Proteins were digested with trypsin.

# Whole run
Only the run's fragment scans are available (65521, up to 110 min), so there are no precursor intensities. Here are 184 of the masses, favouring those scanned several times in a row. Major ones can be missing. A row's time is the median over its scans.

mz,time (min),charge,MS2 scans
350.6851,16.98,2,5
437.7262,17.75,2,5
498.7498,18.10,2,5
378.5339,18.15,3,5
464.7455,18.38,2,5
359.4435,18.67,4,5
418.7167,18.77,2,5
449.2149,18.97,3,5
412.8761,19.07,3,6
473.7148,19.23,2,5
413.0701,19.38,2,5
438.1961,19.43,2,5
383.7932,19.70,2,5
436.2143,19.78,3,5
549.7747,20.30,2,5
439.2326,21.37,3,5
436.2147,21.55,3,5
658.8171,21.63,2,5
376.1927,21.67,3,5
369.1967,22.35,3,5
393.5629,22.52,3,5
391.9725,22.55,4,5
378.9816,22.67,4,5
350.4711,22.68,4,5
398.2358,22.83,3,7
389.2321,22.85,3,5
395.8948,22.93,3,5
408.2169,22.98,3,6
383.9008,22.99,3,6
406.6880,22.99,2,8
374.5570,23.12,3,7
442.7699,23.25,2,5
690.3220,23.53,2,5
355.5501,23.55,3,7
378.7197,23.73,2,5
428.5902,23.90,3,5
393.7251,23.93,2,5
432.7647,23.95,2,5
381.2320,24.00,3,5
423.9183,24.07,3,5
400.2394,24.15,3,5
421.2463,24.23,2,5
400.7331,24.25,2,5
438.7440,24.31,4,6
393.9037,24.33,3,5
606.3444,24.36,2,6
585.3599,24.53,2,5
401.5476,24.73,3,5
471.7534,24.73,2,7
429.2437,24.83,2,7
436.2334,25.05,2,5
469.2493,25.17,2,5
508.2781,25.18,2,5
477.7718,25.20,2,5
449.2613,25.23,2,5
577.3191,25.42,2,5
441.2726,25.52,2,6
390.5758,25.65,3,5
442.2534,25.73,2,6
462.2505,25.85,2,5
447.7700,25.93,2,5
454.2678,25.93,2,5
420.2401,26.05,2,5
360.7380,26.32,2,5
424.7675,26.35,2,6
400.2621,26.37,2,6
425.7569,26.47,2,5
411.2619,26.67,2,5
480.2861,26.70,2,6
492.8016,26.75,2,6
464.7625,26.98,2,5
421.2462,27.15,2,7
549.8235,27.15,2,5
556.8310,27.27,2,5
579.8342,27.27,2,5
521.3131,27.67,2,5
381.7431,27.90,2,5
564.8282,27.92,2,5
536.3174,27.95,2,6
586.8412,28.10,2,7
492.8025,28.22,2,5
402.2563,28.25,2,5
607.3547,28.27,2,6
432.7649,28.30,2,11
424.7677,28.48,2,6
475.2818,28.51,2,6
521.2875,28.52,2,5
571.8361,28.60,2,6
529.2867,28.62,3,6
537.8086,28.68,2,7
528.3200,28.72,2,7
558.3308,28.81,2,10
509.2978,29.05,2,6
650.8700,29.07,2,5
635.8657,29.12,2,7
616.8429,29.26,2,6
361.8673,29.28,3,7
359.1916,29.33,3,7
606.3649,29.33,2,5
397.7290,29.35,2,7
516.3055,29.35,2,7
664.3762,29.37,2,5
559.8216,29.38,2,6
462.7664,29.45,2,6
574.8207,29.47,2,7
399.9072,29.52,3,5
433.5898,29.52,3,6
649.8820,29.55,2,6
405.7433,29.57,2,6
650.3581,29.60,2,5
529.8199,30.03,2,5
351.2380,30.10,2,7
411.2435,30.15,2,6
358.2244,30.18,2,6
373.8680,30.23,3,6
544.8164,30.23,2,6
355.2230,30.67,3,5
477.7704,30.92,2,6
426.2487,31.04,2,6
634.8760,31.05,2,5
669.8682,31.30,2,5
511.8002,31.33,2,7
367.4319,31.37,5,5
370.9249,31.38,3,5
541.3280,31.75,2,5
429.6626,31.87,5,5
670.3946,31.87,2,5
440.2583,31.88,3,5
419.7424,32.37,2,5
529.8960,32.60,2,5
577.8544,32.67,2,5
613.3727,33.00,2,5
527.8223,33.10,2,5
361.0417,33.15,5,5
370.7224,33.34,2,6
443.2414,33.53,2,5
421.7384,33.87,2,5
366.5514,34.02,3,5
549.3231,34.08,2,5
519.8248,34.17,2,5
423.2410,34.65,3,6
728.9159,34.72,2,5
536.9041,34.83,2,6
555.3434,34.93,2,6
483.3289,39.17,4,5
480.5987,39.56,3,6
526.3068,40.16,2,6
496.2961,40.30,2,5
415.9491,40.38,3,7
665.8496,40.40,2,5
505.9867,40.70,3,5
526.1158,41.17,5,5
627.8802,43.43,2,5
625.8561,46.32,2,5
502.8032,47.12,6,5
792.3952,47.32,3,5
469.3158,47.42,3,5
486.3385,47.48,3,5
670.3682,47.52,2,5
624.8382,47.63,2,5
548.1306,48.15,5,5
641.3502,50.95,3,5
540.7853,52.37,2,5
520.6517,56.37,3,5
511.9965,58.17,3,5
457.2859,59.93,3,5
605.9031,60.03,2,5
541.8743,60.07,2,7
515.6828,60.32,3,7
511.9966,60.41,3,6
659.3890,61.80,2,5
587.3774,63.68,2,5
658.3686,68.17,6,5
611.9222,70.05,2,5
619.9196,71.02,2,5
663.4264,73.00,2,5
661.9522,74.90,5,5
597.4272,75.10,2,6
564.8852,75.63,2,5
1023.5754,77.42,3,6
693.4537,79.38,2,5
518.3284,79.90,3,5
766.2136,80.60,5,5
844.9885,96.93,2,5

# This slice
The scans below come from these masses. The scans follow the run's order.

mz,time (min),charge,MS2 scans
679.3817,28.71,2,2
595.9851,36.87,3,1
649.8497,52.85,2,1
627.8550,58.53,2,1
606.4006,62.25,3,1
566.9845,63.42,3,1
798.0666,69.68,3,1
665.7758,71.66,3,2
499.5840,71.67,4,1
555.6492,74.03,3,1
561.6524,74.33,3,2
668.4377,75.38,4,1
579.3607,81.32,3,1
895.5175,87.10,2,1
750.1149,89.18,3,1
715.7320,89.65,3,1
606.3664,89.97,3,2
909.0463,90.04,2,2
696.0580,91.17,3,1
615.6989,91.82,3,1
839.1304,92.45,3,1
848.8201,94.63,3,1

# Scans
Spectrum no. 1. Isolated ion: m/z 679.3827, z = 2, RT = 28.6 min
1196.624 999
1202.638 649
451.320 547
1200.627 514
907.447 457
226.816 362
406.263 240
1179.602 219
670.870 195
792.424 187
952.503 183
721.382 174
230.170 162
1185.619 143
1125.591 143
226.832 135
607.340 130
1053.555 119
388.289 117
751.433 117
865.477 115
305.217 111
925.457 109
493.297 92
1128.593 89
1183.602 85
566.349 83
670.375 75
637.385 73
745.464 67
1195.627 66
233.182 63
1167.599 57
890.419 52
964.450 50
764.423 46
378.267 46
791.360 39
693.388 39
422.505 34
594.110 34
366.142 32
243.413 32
Top candidate: [TMTpro]-TSNNADK[TMTpro] (confidence 99%)
Fragment assignments: 305.217 is cleaved tag, 378.267 is a1, 406.263 is b1, 451.320 is y1, 493.297 is b2, 566.349 is y2, 607.340 is b3, 637.385 is y3, 670.375 is parent-H2O^2, 670.870 is parent-NH3^2, 693.388 is a4, 721.382 is b4, 751.433 is y4, 764.423 is a5, 792.424 is b5, 865.477 is y5, 890.419 is b6-NH3, 907.447 is b6, 952.503 is y6

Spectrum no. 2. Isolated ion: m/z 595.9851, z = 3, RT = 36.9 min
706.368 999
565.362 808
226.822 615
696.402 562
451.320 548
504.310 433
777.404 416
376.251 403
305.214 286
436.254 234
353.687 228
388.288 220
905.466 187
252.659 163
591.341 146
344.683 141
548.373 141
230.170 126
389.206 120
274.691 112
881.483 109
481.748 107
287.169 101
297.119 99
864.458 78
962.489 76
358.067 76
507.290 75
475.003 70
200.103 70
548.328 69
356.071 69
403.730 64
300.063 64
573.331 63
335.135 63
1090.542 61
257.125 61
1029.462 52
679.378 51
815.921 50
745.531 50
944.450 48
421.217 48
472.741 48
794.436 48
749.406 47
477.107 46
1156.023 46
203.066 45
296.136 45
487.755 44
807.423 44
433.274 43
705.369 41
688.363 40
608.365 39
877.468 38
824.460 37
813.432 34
Top candidate: [TMTpro]-AQSDAQGQMNK[TMTpro] (confidence 99%)
Fragment assignments: 200.103 is internal AQ, 203.066 is internal SD, 257.125 is internal AQG, 305.214 is cleaved tag, 376.251 is b1, 451.320 is y1, 504.310 is b2, 565.362 is y2, 573.331 is b3-H2O, 591.341 is b3, 679.378 is y3-NH3, 688.363 is b4-H2O, 696.402 is y3, 706.368 is b4, 749.406 is a5, 777.404 is b5, 824.460 is y4, 864.458 is y5-NH3, 877.468 is a6, 881.483 is y5, 905.466 is b6, 962.489 is b7, 1090.542 is b8

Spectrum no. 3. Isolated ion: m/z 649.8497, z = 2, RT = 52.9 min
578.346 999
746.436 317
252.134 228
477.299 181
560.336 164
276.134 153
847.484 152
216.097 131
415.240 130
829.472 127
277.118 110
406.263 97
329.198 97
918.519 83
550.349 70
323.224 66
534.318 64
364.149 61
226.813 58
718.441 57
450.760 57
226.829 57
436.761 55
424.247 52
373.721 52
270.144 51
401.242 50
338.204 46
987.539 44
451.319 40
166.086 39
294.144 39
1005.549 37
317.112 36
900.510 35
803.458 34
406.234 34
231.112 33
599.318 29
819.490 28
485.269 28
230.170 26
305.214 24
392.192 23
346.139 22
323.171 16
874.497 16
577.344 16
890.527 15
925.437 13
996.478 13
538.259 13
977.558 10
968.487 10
Top candidate: [TMTpro]-TATPATASQF (confidence 99%)
Fragment assignments: 166.086 is y1, 216.097 is internal SQ, 252.134 is internal ATP-H2O, 270.144 is internal ATP, 276.134 is y2-H2O, 277.118 is y2-NH3, 294.144 is y2, 305.214 is cleaved tag, 364.149 is y3-NH3, 406.263 is b1, 477.299 is b2, 550.349 is a3, 560.336 is b3-H2O, 578.346 is b3, 718.441 is a5, 746.436 is b5, 819.490 is a6, 829.472 is b6-H2O, 847.484 is b6, 890.527 is a7, 900.510 is b7-H2O, 918.519 is b7, 977.558 is a8, 987.539 is b8-H2O, 1005.549 is b8

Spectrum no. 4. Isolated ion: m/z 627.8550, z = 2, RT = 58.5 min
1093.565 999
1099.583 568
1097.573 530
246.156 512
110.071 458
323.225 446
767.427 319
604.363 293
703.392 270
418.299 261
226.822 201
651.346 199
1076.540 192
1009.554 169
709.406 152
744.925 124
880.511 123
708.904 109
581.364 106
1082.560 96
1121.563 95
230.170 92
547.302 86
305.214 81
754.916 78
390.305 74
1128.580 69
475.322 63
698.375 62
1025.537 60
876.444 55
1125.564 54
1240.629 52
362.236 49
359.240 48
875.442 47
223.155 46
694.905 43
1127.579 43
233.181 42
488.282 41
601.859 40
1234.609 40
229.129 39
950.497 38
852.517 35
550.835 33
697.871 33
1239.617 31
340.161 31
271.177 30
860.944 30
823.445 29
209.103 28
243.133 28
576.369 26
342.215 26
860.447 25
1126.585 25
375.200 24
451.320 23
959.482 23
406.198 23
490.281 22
Top candidate: [TMTpro]-GLEYIEAR (confidence 99%)
Fragment assignments: 229.129 is y2-NH3, 246.156 is y2, 305.214 is cleaved tag, 362.236 is b1, 375.200 is y3, 406.198 is internal LEY, 475.322 is b2, 488.282 is y4, 576.369 is a3, 604.363 is b3, 651.346 is y5, 767.427 is b4, 852.517 is a5, 876.444 is y7-NH3, 880.511 is b5, 1009.554 is b6

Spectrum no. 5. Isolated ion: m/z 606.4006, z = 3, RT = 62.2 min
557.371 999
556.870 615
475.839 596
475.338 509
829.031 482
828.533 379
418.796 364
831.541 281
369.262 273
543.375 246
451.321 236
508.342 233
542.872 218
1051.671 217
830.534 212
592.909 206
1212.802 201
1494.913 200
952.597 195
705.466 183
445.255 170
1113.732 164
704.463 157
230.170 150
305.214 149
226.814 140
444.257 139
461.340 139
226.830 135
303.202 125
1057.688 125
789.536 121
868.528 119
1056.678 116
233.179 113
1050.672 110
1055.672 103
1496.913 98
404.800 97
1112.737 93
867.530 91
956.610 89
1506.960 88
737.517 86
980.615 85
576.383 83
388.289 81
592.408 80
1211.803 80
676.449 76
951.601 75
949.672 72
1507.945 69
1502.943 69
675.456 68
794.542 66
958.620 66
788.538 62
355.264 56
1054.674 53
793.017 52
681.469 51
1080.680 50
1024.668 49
Top candidate: [TMTpro]-K[TMTpro]VIYVPGK[TMTpro] isolated at M+1 (confidence 99%)
Fragment assignments: 303.202 is y3^2, 305.214 is cleaved tag, 369.262 is b1^2, 418.796 is b2^2, 451.321 is y1, 475.338 is b3^2, 475.839 is b3^2 M+1, 508.342 is y2, 556.870 is b4^2, 557.371 is b4^2 M+1, 704.463 is y4, 705.466 is y4 M+1, 737.517 is b1, 867.530 is y5, 868.528 is y5 M+1, 949.672 is b3, 980.615 is y6, 1112.737 is b4, 1113.732 is b4 M+1, 1211.803 is b5, 1212.802 is b5 M+1

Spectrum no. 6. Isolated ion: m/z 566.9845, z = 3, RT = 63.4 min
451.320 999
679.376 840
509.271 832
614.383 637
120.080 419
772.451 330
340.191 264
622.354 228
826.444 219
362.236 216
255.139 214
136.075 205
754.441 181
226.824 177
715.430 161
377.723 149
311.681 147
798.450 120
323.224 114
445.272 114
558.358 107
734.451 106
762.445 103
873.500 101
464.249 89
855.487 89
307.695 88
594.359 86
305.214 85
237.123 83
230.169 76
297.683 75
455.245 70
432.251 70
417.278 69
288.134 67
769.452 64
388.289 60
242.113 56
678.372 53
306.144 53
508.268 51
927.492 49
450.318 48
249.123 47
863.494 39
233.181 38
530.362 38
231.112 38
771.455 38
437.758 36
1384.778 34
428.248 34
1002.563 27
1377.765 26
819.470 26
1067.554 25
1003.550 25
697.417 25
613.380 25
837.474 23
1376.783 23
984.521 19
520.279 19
Top candidate: [TMTpro]-GM[Oxidation]LGFTGTYK[TMTpro] (confidence 99%)
Fragment assignments: 120.080 is immonium F, 136.075 is immonium Y, 231.112 is internal FT-H2O, 249.123 is internal FT, 288.134 is internal GFT-H2O, 305.214 is cleaved tag, 306.144 is internal GFT, 307.695 is y2^2, 362.236 is b1, 377.723 is y4-H2O^2, 428.248 is y5-H2O^2, 445.272 is b2-CH4SO, 451.320 is y1, 509.271 is b2, 558.358 is b3-CH4SO, 594.359 is a3, 614.383 is y2, 622.354 is b3, 679.376 is b4, 697.417 is y3-H2O, 715.430 is y3, 754.441 is y4-H2O, 762.445 is b5-CH4SO, 772.451 is y4, 798.450 is a5, 826.444 is b5, 855.487 is y5-H2O, 863.494 is b6-CH4SO, 873.500 is y5, 927.492 is b6, 984.521 is b7, 1002.563 is y6-H2O, 1003.550 is y6-NH3, 1067.554 is b8-H2O

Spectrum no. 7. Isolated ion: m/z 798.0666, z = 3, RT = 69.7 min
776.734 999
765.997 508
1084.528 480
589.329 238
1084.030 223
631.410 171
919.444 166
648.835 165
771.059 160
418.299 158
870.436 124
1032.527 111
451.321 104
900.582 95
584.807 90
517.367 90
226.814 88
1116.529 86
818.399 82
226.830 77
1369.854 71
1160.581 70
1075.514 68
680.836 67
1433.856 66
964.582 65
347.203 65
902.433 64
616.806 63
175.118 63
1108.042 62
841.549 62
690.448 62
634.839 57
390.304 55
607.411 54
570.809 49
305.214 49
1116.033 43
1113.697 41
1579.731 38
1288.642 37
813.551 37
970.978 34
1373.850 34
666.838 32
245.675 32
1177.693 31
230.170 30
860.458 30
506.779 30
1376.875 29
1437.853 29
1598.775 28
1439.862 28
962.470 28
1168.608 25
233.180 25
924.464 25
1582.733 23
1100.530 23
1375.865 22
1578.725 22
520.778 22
Top candidate: [TMTpro]-M[Oxidation]RGEFYQQLTNDLETAR (confidence 99%)
Fragment assignments: 175.118 is y1, 305.214 is cleaved tag, 347.203 is y3, 589.329 is y5, 616.806 is b7^2, 680.836 is b8^2, 776.734 is parent-CH4SO^3, 818.399 is y7, 902.433 is b12^2, 919.444 is y8, 962.470 is y16-NH3^2, 970.978 is y16^2, 1032.527 is y9, 1100.530 is b16-H2O^2, 1160.581 is y10, 1168.608 is b7-CH4SO, 1288.642 is y11, 1598.775 is y13

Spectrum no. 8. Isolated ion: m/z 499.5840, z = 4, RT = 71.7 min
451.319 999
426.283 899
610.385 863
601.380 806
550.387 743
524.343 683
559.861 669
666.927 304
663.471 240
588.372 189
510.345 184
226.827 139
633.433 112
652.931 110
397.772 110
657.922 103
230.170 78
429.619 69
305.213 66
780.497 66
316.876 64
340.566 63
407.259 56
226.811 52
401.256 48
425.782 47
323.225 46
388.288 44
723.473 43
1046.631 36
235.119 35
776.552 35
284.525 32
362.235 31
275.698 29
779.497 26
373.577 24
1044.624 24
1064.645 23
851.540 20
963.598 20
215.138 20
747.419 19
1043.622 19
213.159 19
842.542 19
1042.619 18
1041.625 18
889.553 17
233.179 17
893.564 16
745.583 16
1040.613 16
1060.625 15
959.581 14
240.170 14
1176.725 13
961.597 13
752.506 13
Top candidate: [TMTpro]-GK[TMTpro]GPVATLLVK[TMTpro] (confidence 99%)
Fragment assignments: 213.159 is internal LV, 215.138 is internal TL, 275.698 is y2^2, 305.213 is cleaved tag, 362.235 is b1, 397.772 is b2^2, 426.283 is b3^2, 451.319 is y1, 524.343 is b5^2, 550.387 is y2, 559.861 is b6^2, 601.380 is b7-H2O^2, 610.385 is b7^2, 657.922 is b8-H2O^2, 663.471 is y3, 666.927 is b8^2, 723.473 is b9^2, 776.552 is y4

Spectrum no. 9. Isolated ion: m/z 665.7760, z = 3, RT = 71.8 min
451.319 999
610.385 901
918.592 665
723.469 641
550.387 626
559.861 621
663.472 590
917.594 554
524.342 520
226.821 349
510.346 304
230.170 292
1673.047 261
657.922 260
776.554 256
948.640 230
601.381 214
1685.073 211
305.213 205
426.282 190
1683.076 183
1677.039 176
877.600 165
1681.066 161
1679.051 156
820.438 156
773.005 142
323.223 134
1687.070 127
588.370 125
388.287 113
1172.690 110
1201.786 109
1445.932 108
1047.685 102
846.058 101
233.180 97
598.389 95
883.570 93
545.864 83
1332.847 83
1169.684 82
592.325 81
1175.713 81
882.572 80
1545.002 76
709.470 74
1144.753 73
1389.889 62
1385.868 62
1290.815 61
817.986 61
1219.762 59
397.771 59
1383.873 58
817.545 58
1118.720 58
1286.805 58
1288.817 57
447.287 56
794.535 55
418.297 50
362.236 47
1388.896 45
Same neutral mass as scan 8, in a different charge state and at about the same time. Recurring here: that scan's b5^2, b6^2, b7^2, b9^2, y1, y2, y3 and y4.
Top candidate: [TMTpro]-GK[TMTpro]GPVATLLVK[TMTpro] (confidence 99%)
Fragment assignments: 305.213 is cleaved tag, 362.236 is b1, 397.771 is b2^2, 426.282 is b3^2, 451.319 is y1, 524.342 is b5^2, 550.387 is y2, 559.861 is b6^2, 601.381 is b7-H2O^2, 610.385 is b7^2, 657.922 is b8-H2O^2, 663.472 is y3, 723.469 is b9^2, 773.005 is b10^2, 776.554 is y4, 794.535 is b2, 817.545 is y10^2, 877.600 is y5, 948.640 is y6, 1047.685 is b5, 1118.720 is b6, 1144.753 is y8, 1201.786 is y9, 1219.762 is b7, 1332.847 is b8, 1445.932 is b9, 1545.002 is b10

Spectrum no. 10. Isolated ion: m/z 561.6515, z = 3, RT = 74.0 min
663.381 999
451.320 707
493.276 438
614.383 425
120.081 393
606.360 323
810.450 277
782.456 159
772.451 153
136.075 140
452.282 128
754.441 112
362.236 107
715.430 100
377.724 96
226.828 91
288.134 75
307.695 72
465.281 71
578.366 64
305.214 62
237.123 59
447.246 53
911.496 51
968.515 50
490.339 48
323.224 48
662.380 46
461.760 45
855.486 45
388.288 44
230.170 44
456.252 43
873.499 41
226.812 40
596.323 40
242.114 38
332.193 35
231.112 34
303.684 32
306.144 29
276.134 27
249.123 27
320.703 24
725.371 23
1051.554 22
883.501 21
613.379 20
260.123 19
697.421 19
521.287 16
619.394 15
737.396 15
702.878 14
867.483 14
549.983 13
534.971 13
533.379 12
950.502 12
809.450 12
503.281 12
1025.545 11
Relative to scan 6, the neutral mass is about 16.00 Da lighter. Recurring here: scan 6's b1, y1, y2, y2^2, y3, y4 and y5. Shifted by that mass: that scan's b2 to 493.276, b3 to 606.360, b4 to 663.381, b5 to 810.450, b6 to 911.496.
Top candidate: [TMTpro]-GMLGFTGTYK[TMTpro] (confidence 99%)
Fragment assignments: 120.081 is immonium F, 136.075 is immonium Y, 231.112 is internal FT-H2O, 242.114 is internal TGT-H2O, 249.123 is internal FT, 260.123 is internal TGT, 288.134 is internal GFT-H2O, 305.214 is cleaved tag, 306.144 is internal GFT, 307.695 is y2^2, 362.236 is b1, 377.724 is y4-H2O^2, 451.320 is y1, 465.281 is a2, 493.276 is b2, 578.366 is a3, 606.360 is b3, 614.383 is y2, 663.381 is b4, 697.421 is y3-H2O, 715.430 is y3, 754.441 is y4-H2O, 772.451 is y4, 782.456 is a5, 810.450 is b5, 855.486 is y5-H2O, 873.499 is y5, 883.501 is a6, 911.496 is b6, 950.502 is b7-H2O, 968.515 is b7, 1051.554 is b8-H2O

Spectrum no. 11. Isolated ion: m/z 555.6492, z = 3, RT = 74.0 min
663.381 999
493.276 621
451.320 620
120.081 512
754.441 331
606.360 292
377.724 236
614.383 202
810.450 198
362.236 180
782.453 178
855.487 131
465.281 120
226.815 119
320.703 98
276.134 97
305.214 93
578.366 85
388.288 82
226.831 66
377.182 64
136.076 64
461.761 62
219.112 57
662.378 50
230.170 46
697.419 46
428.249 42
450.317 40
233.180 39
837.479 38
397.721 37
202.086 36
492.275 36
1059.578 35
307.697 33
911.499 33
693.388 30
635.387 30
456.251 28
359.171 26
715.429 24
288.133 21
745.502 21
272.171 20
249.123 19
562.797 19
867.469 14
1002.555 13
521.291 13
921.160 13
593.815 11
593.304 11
Relative to scan 10, the neutral mass is about 18.01 Da lighter. The peaks in common include that scan's b2, b3, b4, b5, b6, y1, y2 and y2^2. Shifted by that mass: that scan's y3 to 697.419, y4 to 754.441, y5 to 855.487.
Top candidate: [TMTpro]-GMLGFTGT[Dehydrated]YK[TMTpro] (confidence 85%)
Fragment assignments: 120.081 is immonium F, 136.076 is immonium Y, 249.123 is internal FT, 305.214 is cleaved tag, 307.697 is y2^2, 362.236 is b1, 377.724 is y4^2, 428.249 is y5^2, 451.320 is y1, 465.281 is a2, 493.276 is b2, 521.291 is y7-H2O^2, 578.366 is a3, 606.360 is b3, 614.383 is y2, 635.387 is a4, 663.381 is b4, 697.419 is y3, 754.441 is y4, 782.453 is a5, 810.450 is b5, 837.479 is y5-H2O, 855.487 is y5, 911.499 is b6, 1002.555 is y6, 1059.578 is y7

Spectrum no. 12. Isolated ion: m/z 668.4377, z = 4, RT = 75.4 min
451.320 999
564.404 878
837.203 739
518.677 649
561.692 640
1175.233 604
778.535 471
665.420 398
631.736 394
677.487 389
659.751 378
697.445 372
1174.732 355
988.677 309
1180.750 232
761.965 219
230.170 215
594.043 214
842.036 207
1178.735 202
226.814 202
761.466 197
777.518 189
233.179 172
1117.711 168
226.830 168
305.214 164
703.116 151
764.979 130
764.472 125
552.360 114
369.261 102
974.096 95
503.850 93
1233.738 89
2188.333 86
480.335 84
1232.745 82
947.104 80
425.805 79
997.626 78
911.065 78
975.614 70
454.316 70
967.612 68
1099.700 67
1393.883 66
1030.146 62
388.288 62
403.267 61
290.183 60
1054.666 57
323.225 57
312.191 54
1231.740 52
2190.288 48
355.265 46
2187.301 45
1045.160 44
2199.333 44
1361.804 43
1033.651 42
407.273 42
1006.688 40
Top candidate: [TMTpro]-K[TMTpro]LGVK[TMTpro]DEPLTLLK[TMTpro] (confidence 99%)
Fragment assignments: 305.214 is cleaved tag, 312.191 is internal PLT, 369.261 is b1^2, 425.805 is b2^2, 451.320 is y1, 454.316 is b3^2, 480.335 is b5^3, 503.850 is b4^2, 518.677 is b6^3, 561.692 is b7^3, 564.404 is y2, 594.043 is b8^3, 631.736 is b9^3, 665.420 is b10^3, 677.487 is y3, 703.116 is b11^3, 777.518 is b6^2, 778.535 is y4, 842.036 is b7^2, 911.065 is y11^2, 947.104 is b9^2, 967.612 is y12^2, 988.677 is y6, 997.626 is b10^2, 1006.688 is b4, 1045.160 is b11-H2O^2, 1099.700 is y7-H2O, 1117.711 is y7, 1232.745 is y8, 1233.738 is y8 M+1

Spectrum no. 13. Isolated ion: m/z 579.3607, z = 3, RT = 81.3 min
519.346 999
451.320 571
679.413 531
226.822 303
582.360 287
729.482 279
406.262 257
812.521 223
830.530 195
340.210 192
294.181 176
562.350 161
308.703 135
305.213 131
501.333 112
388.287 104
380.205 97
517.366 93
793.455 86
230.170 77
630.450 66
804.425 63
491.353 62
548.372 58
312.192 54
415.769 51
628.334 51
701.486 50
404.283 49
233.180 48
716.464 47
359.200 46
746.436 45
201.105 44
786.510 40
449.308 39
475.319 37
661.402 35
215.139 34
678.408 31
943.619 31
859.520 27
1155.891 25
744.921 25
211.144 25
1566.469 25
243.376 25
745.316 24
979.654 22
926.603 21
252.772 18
Top candidate: [TMTpro]-TIPLTLNPMK[TMTpro] (confidence 99%)
Fragment assignments: 211.144 is internal IP, 215.139 is internal LT, 294.181 is internal PLT-H2O, 305.213 is cleaved tag, 312.192 is internal PLT, 340.210 is y3^2, 406.262 is b1, 451.320 is y1, 491.353 is a2, 501.333 is b2-H2O, 519.346 is b2, 582.360 is y2, 661.402 is y3-H2O, 679.413 is y3, 701.486 is a4, 729.482 is b4, 793.455 is y4, 812.521 is b5-H2O, 830.530 is b5, 943.619 is b6

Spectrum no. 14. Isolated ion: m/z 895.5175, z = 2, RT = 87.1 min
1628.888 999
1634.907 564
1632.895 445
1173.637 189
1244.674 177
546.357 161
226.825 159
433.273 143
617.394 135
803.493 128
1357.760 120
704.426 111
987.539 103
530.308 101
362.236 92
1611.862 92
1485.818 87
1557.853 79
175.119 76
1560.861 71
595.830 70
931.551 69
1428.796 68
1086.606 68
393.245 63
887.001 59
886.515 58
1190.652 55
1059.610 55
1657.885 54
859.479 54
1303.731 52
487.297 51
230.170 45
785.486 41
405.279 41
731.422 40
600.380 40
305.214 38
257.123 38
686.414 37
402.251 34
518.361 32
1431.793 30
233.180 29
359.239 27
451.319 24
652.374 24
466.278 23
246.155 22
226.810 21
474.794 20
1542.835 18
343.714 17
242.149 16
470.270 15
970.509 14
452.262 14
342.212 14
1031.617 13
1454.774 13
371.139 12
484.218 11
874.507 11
Top candidate: [TMTpro]-GALASVQQMIQLAR (confidence 99%)
Fragment assignments: 175.119 is y1, 242.149 is internal IQ, 246.155 is y2, 257.123 is internal QQ, 305.214 is cleaved tag, 342.212 is y3-NH3, 359.239 is y3, 362.236 is b1, 405.279 is a2, 433.273 is b2, 470.270 is y4-NH3, 487.297 is y4, 518.361 is a3, 546.357 is b3, 600.380 is y5, 617.394 is b4, 686.414 is b5-H2O, 704.426 is b5, 731.422 is y6, 785.486 is b6-H2O, 803.493 is b6, 859.479 is y7, 886.515 is parent-H2O^2, 887.001 is parent-NH3^2, 931.551 is b7, 970.509 is y8-NH3, 987.539 is y8, 1031.617 is a8, 1059.610 is b8, 1086.606 is y9, 1173.637 is y10, 1190.652 is b9, 1244.674 is y11, 1303.731 is b10, 1357.760 is y12, 1428.796 is y13, 1431.793 is b11

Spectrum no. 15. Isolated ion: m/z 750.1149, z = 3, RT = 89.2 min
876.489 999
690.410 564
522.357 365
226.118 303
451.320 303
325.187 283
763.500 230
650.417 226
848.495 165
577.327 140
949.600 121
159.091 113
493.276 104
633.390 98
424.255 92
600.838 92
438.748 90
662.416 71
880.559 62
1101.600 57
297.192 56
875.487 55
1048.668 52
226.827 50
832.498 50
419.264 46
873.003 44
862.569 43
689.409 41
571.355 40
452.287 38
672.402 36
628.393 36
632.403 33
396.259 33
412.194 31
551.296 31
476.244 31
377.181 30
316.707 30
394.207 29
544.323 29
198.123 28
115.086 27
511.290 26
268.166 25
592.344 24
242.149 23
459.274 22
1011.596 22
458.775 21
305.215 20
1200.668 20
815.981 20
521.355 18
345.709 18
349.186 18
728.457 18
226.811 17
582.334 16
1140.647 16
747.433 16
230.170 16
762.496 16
Top candidate: [TMTpro]-GNTLWPQVVSVLQAK[TMTpro] (confidence 99%)
Fragment assignments: 159.091 is immonium W, 198.123 is internal PQ-CO, 226.118 is internal PQ, 242.149 is internal LQ, 305.215 is cleaved tag, 325.187 is internal PQV, 424.255 is internal PQVV, 451.320 is y1, 511.290 is internal PQVVS, 522.357 is y2, 577.327 is b3, 632.403 is y3-H2O, 633.390 is y3-NH3, 650.417 is y3, 662.416 is a4, 672.402 is b4-H2O, 690.410 is b4, 763.500 is y4, 848.495 is a5, 862.569 is y5, 876.489 is b5, 949.600 is y6, 1048.668 is y7, 1101.600 is b7, 1200.668 is b8
Apparently also in the isolation window: [TMTpro]-HK[TMTpro]GPLNVFENIEMPLVPVLSR (4+), giving 571.355 is y5, 880.559 is y8, 1011.596 is y9, 1140.647 is y10

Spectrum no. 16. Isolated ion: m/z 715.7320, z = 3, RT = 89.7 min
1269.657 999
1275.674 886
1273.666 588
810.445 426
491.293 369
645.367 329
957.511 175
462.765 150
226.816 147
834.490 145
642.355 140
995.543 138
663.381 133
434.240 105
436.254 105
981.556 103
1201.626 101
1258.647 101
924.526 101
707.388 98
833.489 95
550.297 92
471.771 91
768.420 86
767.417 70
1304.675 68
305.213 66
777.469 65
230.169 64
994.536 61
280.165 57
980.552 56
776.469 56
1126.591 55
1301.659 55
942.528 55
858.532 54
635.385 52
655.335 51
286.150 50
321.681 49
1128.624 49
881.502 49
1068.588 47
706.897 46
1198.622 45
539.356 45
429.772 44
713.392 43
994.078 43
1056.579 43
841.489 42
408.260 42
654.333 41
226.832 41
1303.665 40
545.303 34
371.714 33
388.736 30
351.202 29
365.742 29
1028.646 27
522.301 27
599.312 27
Top candidate: [TMTpro]-WPGPVTFVFPAPATTPR (confidence 99%)
Fragment assignments: 305.213 is cleaved tag, 321.681 is y6^2, 351.202 is internal PGPV, 491.293 is b1, 545.303 is y5, 642.355 is y6, 645.367 is b3, 713.392 is y7, 810.445 is y8, 841.489 is b5, 924.526 is b6-H2O, 942.528 is b6, 957.511 is y9, 1056.579 is y10
Apparently also in the isolation window: [TMTpro]-MNILGFFQR (2+), giving 550.297 is b2, 654.333 is y5, 663.381 is b3, 767.417 is y6, 776.469 is b4, 833.489 is b5, 980.552 is b6

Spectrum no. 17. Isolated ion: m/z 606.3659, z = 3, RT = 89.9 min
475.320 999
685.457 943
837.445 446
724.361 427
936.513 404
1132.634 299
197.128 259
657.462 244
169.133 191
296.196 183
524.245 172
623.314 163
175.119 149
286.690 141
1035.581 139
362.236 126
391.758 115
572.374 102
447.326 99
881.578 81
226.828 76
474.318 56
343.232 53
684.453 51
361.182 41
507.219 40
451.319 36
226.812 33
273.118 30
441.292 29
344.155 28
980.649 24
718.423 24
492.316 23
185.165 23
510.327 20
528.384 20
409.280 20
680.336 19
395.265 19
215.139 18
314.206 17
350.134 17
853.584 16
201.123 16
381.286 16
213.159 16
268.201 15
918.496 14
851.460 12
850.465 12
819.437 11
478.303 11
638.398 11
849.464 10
Top candidate: [TMTpro]-GLPIPVVITVYADR (confidence 99%)
Fragment assignments: 169.133 is internal PV-CO, 175.119 is y1, 185.165 is internal VI-CO, 197.128 is internal PV, 201.123 is internal TV, 213.159 is internal VI, 215.139 is internal IT, 273.118 is y2-NH3, 296.196 is internal PVV, 314.206 is internal VIT, 344.155 is y3-NH3, 350.134 is internal YAD, 361.182 is y3, 362.236 is b1, 409.280 is internal IPVV, 447.326 is a2, 475.320 is b2, 507.219 is y4-NH3, 510.327 is internal PVVIT, 524.245 is y4, 572.374 is b3, 623.314 is y5, 657.462 is a4, 685.457 is b4, 724.361 is y6, 819.437 is y7-H2O, 837.445 is y7, 853.584 is a6, 881.578 is b6, 918.496 is y8-H2O, 936.513 is y8, 980.649 is b7, 1035.581 is y9, 1132.634 is y10

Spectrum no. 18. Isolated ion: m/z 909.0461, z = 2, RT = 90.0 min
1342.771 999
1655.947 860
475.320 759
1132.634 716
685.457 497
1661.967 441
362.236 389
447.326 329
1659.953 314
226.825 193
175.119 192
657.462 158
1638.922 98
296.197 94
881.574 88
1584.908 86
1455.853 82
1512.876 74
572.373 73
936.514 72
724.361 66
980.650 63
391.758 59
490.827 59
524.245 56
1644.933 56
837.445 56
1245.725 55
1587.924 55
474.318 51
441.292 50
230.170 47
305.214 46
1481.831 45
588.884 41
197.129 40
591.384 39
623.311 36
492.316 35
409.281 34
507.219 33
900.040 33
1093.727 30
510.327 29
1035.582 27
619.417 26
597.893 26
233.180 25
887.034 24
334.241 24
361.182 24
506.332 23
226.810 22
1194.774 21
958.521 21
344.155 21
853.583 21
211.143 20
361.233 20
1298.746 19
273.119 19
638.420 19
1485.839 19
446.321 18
Same neutral mass as scan 17, at another charge and at about the same time. The peaks in common include scan 17's y3, y4, y5, y6, y7, y8, y9 and y10.
Top candidate: [TMTpro]-GLPIPVVITVYADR (confidence 99%)
Fragment assignments: 175.119 is y1, 197.129 is internal PV, 211.143 is internal LP, 273.119 is y2-NH3, 296.197 is internal PVV, 305.214 is cleaved tag, 334.241 is a1, 344.155 is y3-NH3, 361.182 is y3, 362.236 is b1, 409.281 is internal IPVV, 447.326 is a2, 475.320 is b2, 506.332 is internal PIPVV, 507.219 is y4-NH3, 510.327 is internal PVVIT, 524.245 is y4, 572.373 is b3, 619.417 is internal PIPVVI, 623.311 is y5, 657.462 is a4, 685.457 is b4, 724.361 is y6, 837.445 is y7, 853.583 is a6, 881.574 is b6, 900.040 is parent-H2O^2, 936.514 is y8, 980.650 is b7, 1035.582 is y9, 1093.727 is b8, 1132.634 is y10, 1194.774 is b9, 1245.725 is y11, 1342.771 is y12, 1455.853 is y13

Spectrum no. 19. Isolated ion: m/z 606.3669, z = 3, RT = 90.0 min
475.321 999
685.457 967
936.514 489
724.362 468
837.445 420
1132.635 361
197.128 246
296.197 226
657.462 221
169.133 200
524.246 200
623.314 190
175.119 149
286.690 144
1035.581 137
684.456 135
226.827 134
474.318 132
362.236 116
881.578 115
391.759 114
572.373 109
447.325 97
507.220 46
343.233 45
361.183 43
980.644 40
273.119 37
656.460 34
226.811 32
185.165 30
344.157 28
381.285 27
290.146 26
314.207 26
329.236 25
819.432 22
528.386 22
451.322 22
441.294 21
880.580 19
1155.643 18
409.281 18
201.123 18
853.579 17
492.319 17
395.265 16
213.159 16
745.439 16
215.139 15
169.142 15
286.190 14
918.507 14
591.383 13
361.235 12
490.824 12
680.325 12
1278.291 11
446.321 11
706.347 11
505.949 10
The same neutral mass as scan 18, at another charge and at about the same time. The peaks in common include scan 18's y3, y4, y5, y6, y7, y8, y9 and y10.
Top candidate: [TMTpro]-GLPIPVVITVYADR (confidence 99%)
Fragment assignments: 169.133 is internal PV-CO, 175.119 is y1, 185.165 is internal VI-CO, 197.128 is internal PV, 201.123 is internal TV, 213.159 is internal VI, 215.139 is internal IT, 273.119 is y2-NH3, 290.146 is y2, 296.197 is internal PVV, 314.207 is internal VIT, 344.157 is y3-NH3, 361.183 is y3, 362.236 is b1, 409.281 is internal IPVV, 447.325 is a2, 475.321 is b2, 507.220 is y4-NH3, 524.246 is y4, 572.373 is b3, 623.314 is y5, 657.462 is a4, 685.457 is b4, 706.347 is y6-H2O, 724.362 is y6, 819.432 is y7-H2O, 837.445 is y7, 853.579 is a6, 881.578 is b6, 918.507 is y8-H2O, 936.514 is y8, 980.644 is b7, 1035.581 is y9, 1132.635 is y10

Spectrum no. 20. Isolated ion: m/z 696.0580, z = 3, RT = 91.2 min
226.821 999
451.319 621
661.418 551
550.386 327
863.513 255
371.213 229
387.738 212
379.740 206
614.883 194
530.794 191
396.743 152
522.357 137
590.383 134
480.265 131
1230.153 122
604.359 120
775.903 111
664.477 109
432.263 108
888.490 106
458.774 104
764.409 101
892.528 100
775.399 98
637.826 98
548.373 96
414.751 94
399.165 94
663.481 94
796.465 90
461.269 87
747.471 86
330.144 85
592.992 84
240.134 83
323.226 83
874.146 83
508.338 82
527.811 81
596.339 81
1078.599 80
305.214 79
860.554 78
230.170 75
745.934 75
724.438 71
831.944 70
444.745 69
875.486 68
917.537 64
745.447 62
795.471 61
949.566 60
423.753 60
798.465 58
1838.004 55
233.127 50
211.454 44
Top candidate: [TMTpro]-DAIHFAWEFLTK[TMTpro] (confidence 85%)
Fragment assignments: 305.214 is cleaved tag, 371.213 is b4^2, 444.745 is b5^2, 451.319 is y1, 480.265 is b6^2, 604.359 is b3, 637.826 is b8^2, 888.490 is b5

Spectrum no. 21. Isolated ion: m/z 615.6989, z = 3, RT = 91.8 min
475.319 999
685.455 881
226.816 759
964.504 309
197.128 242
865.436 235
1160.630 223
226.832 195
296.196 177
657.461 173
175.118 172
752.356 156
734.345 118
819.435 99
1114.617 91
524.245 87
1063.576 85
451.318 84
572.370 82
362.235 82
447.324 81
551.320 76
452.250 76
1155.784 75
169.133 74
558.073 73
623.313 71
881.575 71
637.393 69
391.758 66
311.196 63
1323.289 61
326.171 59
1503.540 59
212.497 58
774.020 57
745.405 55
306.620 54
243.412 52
Against scan 19, this peptide measures about 28.00 Da heavier. Shared peaks include that scan's b1, b2, b3, b4, b6, y1, y4 and y5. Moved by the same mass: that scan's y6 to 752.356, y7 to 865.436, y8 to 964.504, y9 to 1063.576, y10 to 1160.630.
Top candidate: [TMTpro]-GLPIPVVIT[Formyl]VYADR (confidence 90%)
Fragment assignments: 169.133 is internal PV-CO, 175.118 is y1, 197.128 is internal PV, 296.196 is internal PVV, 362.235 is b1, 447.324 is a2, 475.319 is b2, 524.245 is y4, 572.370 is b3, 623.313 is y5, 637.393 is internal PVVIT[Formyl]V, 657.461 is a4, 685.455 is b4, 734.345 is y6-H2O, 752.356 is y6, 865.436 is y7, 881.575 is b6, 964.504 is y8, 1063.576 is y9, 1160.630 is y10

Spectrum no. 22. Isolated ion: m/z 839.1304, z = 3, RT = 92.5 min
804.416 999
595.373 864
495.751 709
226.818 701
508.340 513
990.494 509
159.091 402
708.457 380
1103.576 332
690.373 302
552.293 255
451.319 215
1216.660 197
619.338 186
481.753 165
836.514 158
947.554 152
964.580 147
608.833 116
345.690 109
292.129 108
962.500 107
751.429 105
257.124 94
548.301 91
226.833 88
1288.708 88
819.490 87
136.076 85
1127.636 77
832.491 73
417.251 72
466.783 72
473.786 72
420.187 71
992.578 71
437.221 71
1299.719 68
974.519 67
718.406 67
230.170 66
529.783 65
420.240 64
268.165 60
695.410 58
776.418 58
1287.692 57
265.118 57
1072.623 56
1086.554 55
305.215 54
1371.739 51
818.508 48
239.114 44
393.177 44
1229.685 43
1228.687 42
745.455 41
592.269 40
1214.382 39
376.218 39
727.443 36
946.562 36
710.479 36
Top candidate: [TMTpro]-DQAANWIIATYQQLSGK[TMTpro] (confidence 99%)
Fragment assignments: 136.076 is immonium Y, 159.091 is immonium W, 257.124 is internal QQ, 265.118 is internal TY, 292.129 is internal YQ, 305.215 is cleaved tag, 393.177 is internal TYQ, 420.187 is internal YQQ, 420.240 is b1, 451.319 is y1, 473.786 is y6-H2O^2, 508.340 is y2, 548.301 is b2, 595.373 is y3, 619.338 is b3, 690.373 is b4, 708.457 is y4, 776.418 is a5, 804.416 is b5, 818.508 is y5-H2O, 819.490 is y5-NH3, 836.514 is y5, 946.562 is y6-H2O, 947.554 is y6-NH3, 962.500 is a6, 964.580 is y6, 990.494 is b6, 1086.554 is b7-NH3, 1103.576 is b7, 1127.636 is y7, 1216.660 is b8, 1228.687 is y8, 1229.685 is y8 M+1, 1287.692 is b9, 1299.719 is y9

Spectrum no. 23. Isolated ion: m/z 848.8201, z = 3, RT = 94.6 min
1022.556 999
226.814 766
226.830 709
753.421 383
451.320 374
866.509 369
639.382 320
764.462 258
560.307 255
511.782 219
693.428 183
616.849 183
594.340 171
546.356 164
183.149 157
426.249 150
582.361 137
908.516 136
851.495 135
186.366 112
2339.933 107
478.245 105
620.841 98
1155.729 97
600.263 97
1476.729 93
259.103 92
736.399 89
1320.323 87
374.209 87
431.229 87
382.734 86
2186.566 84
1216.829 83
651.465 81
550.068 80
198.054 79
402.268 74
Top candidate: [TMTpro]-GLAFASGNPIYGLILNGMK[TMTpro] (confidence 99%)
Fragment assignments: 259.103 is internal SGN, 374.209 is internal PIY, 431.229 is internal PIYG, 451.320 is y1, 546.356 is b3, 582.361 is y2, 639.382 is y3, 693.428 is b4, 736.399 is y4-NH3, 753.421 is y4, 764.462 is b5, 851.495 is b6, 866.509 is y5, 908.516 is b7, 1022.556 is b8

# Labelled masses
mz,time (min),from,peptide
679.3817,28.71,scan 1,[TMTpro]-TSNNADK[TMTpro]
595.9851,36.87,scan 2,[TMTpro]-AQSDAQGQMNK[TMTpro]
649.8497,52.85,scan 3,[TMTpro]-TATPATASQF
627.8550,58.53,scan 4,[TMTpro]-GLEYIEAR
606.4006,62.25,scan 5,[TMTpro]-K[TMTpro]VIYVPGK[TMTpro] isolated at M+1
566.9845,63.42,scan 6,[TMTpro]-GM[Oxidation]LGFTGTYK[TMTpro]
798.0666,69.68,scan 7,[TMTpro]-M[Oxidation]RGEFYQQLTNDLETAR
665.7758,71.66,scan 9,[TMTpro]-GK[TMTpro]GPVATLLVK[TMTpro]
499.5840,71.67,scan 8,[TMTpro]-GK[TMTpro]GPVATLLVK[TMTpro]
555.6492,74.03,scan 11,[TMTpro]-GMLGFTGT[Dehydrated]YK[TMTpro]
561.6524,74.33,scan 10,[TMTpro]-GMLGFTGTYK[TMTpro]
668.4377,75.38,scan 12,[TMTpro]-K[TMTpro]LGVK[TMTpro]DEPLTLLK[TMTpro]
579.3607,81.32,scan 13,[TMTpro]-TIPLTLNPMK[TMTpro]
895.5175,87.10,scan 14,[TMTpro]-GALASVQQMIQLAR
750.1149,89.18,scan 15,[TMTpro]-GNTLWPQVVSVLQAK[TMTpro]
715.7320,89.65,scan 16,[TMTpro]-WPGPVTFVFPAPATTPR
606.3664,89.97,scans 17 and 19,[TMTpro]-GLPIPVVITVYADR
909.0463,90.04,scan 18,[TMTpro]-GLPIPVVITVYADR
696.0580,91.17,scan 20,[TMTpro]-DAIHFAWEFLTK[TMTpro]
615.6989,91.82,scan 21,[TMTpro]-GLPIPVVIT[Formyl]VYADR
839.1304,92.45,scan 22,[TMTpro]-DQAANWIIATYQQLSGK[TMTpro]
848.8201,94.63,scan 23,[TMTpro]-GLAFASGNPIYGLILNGMK[TMTpro]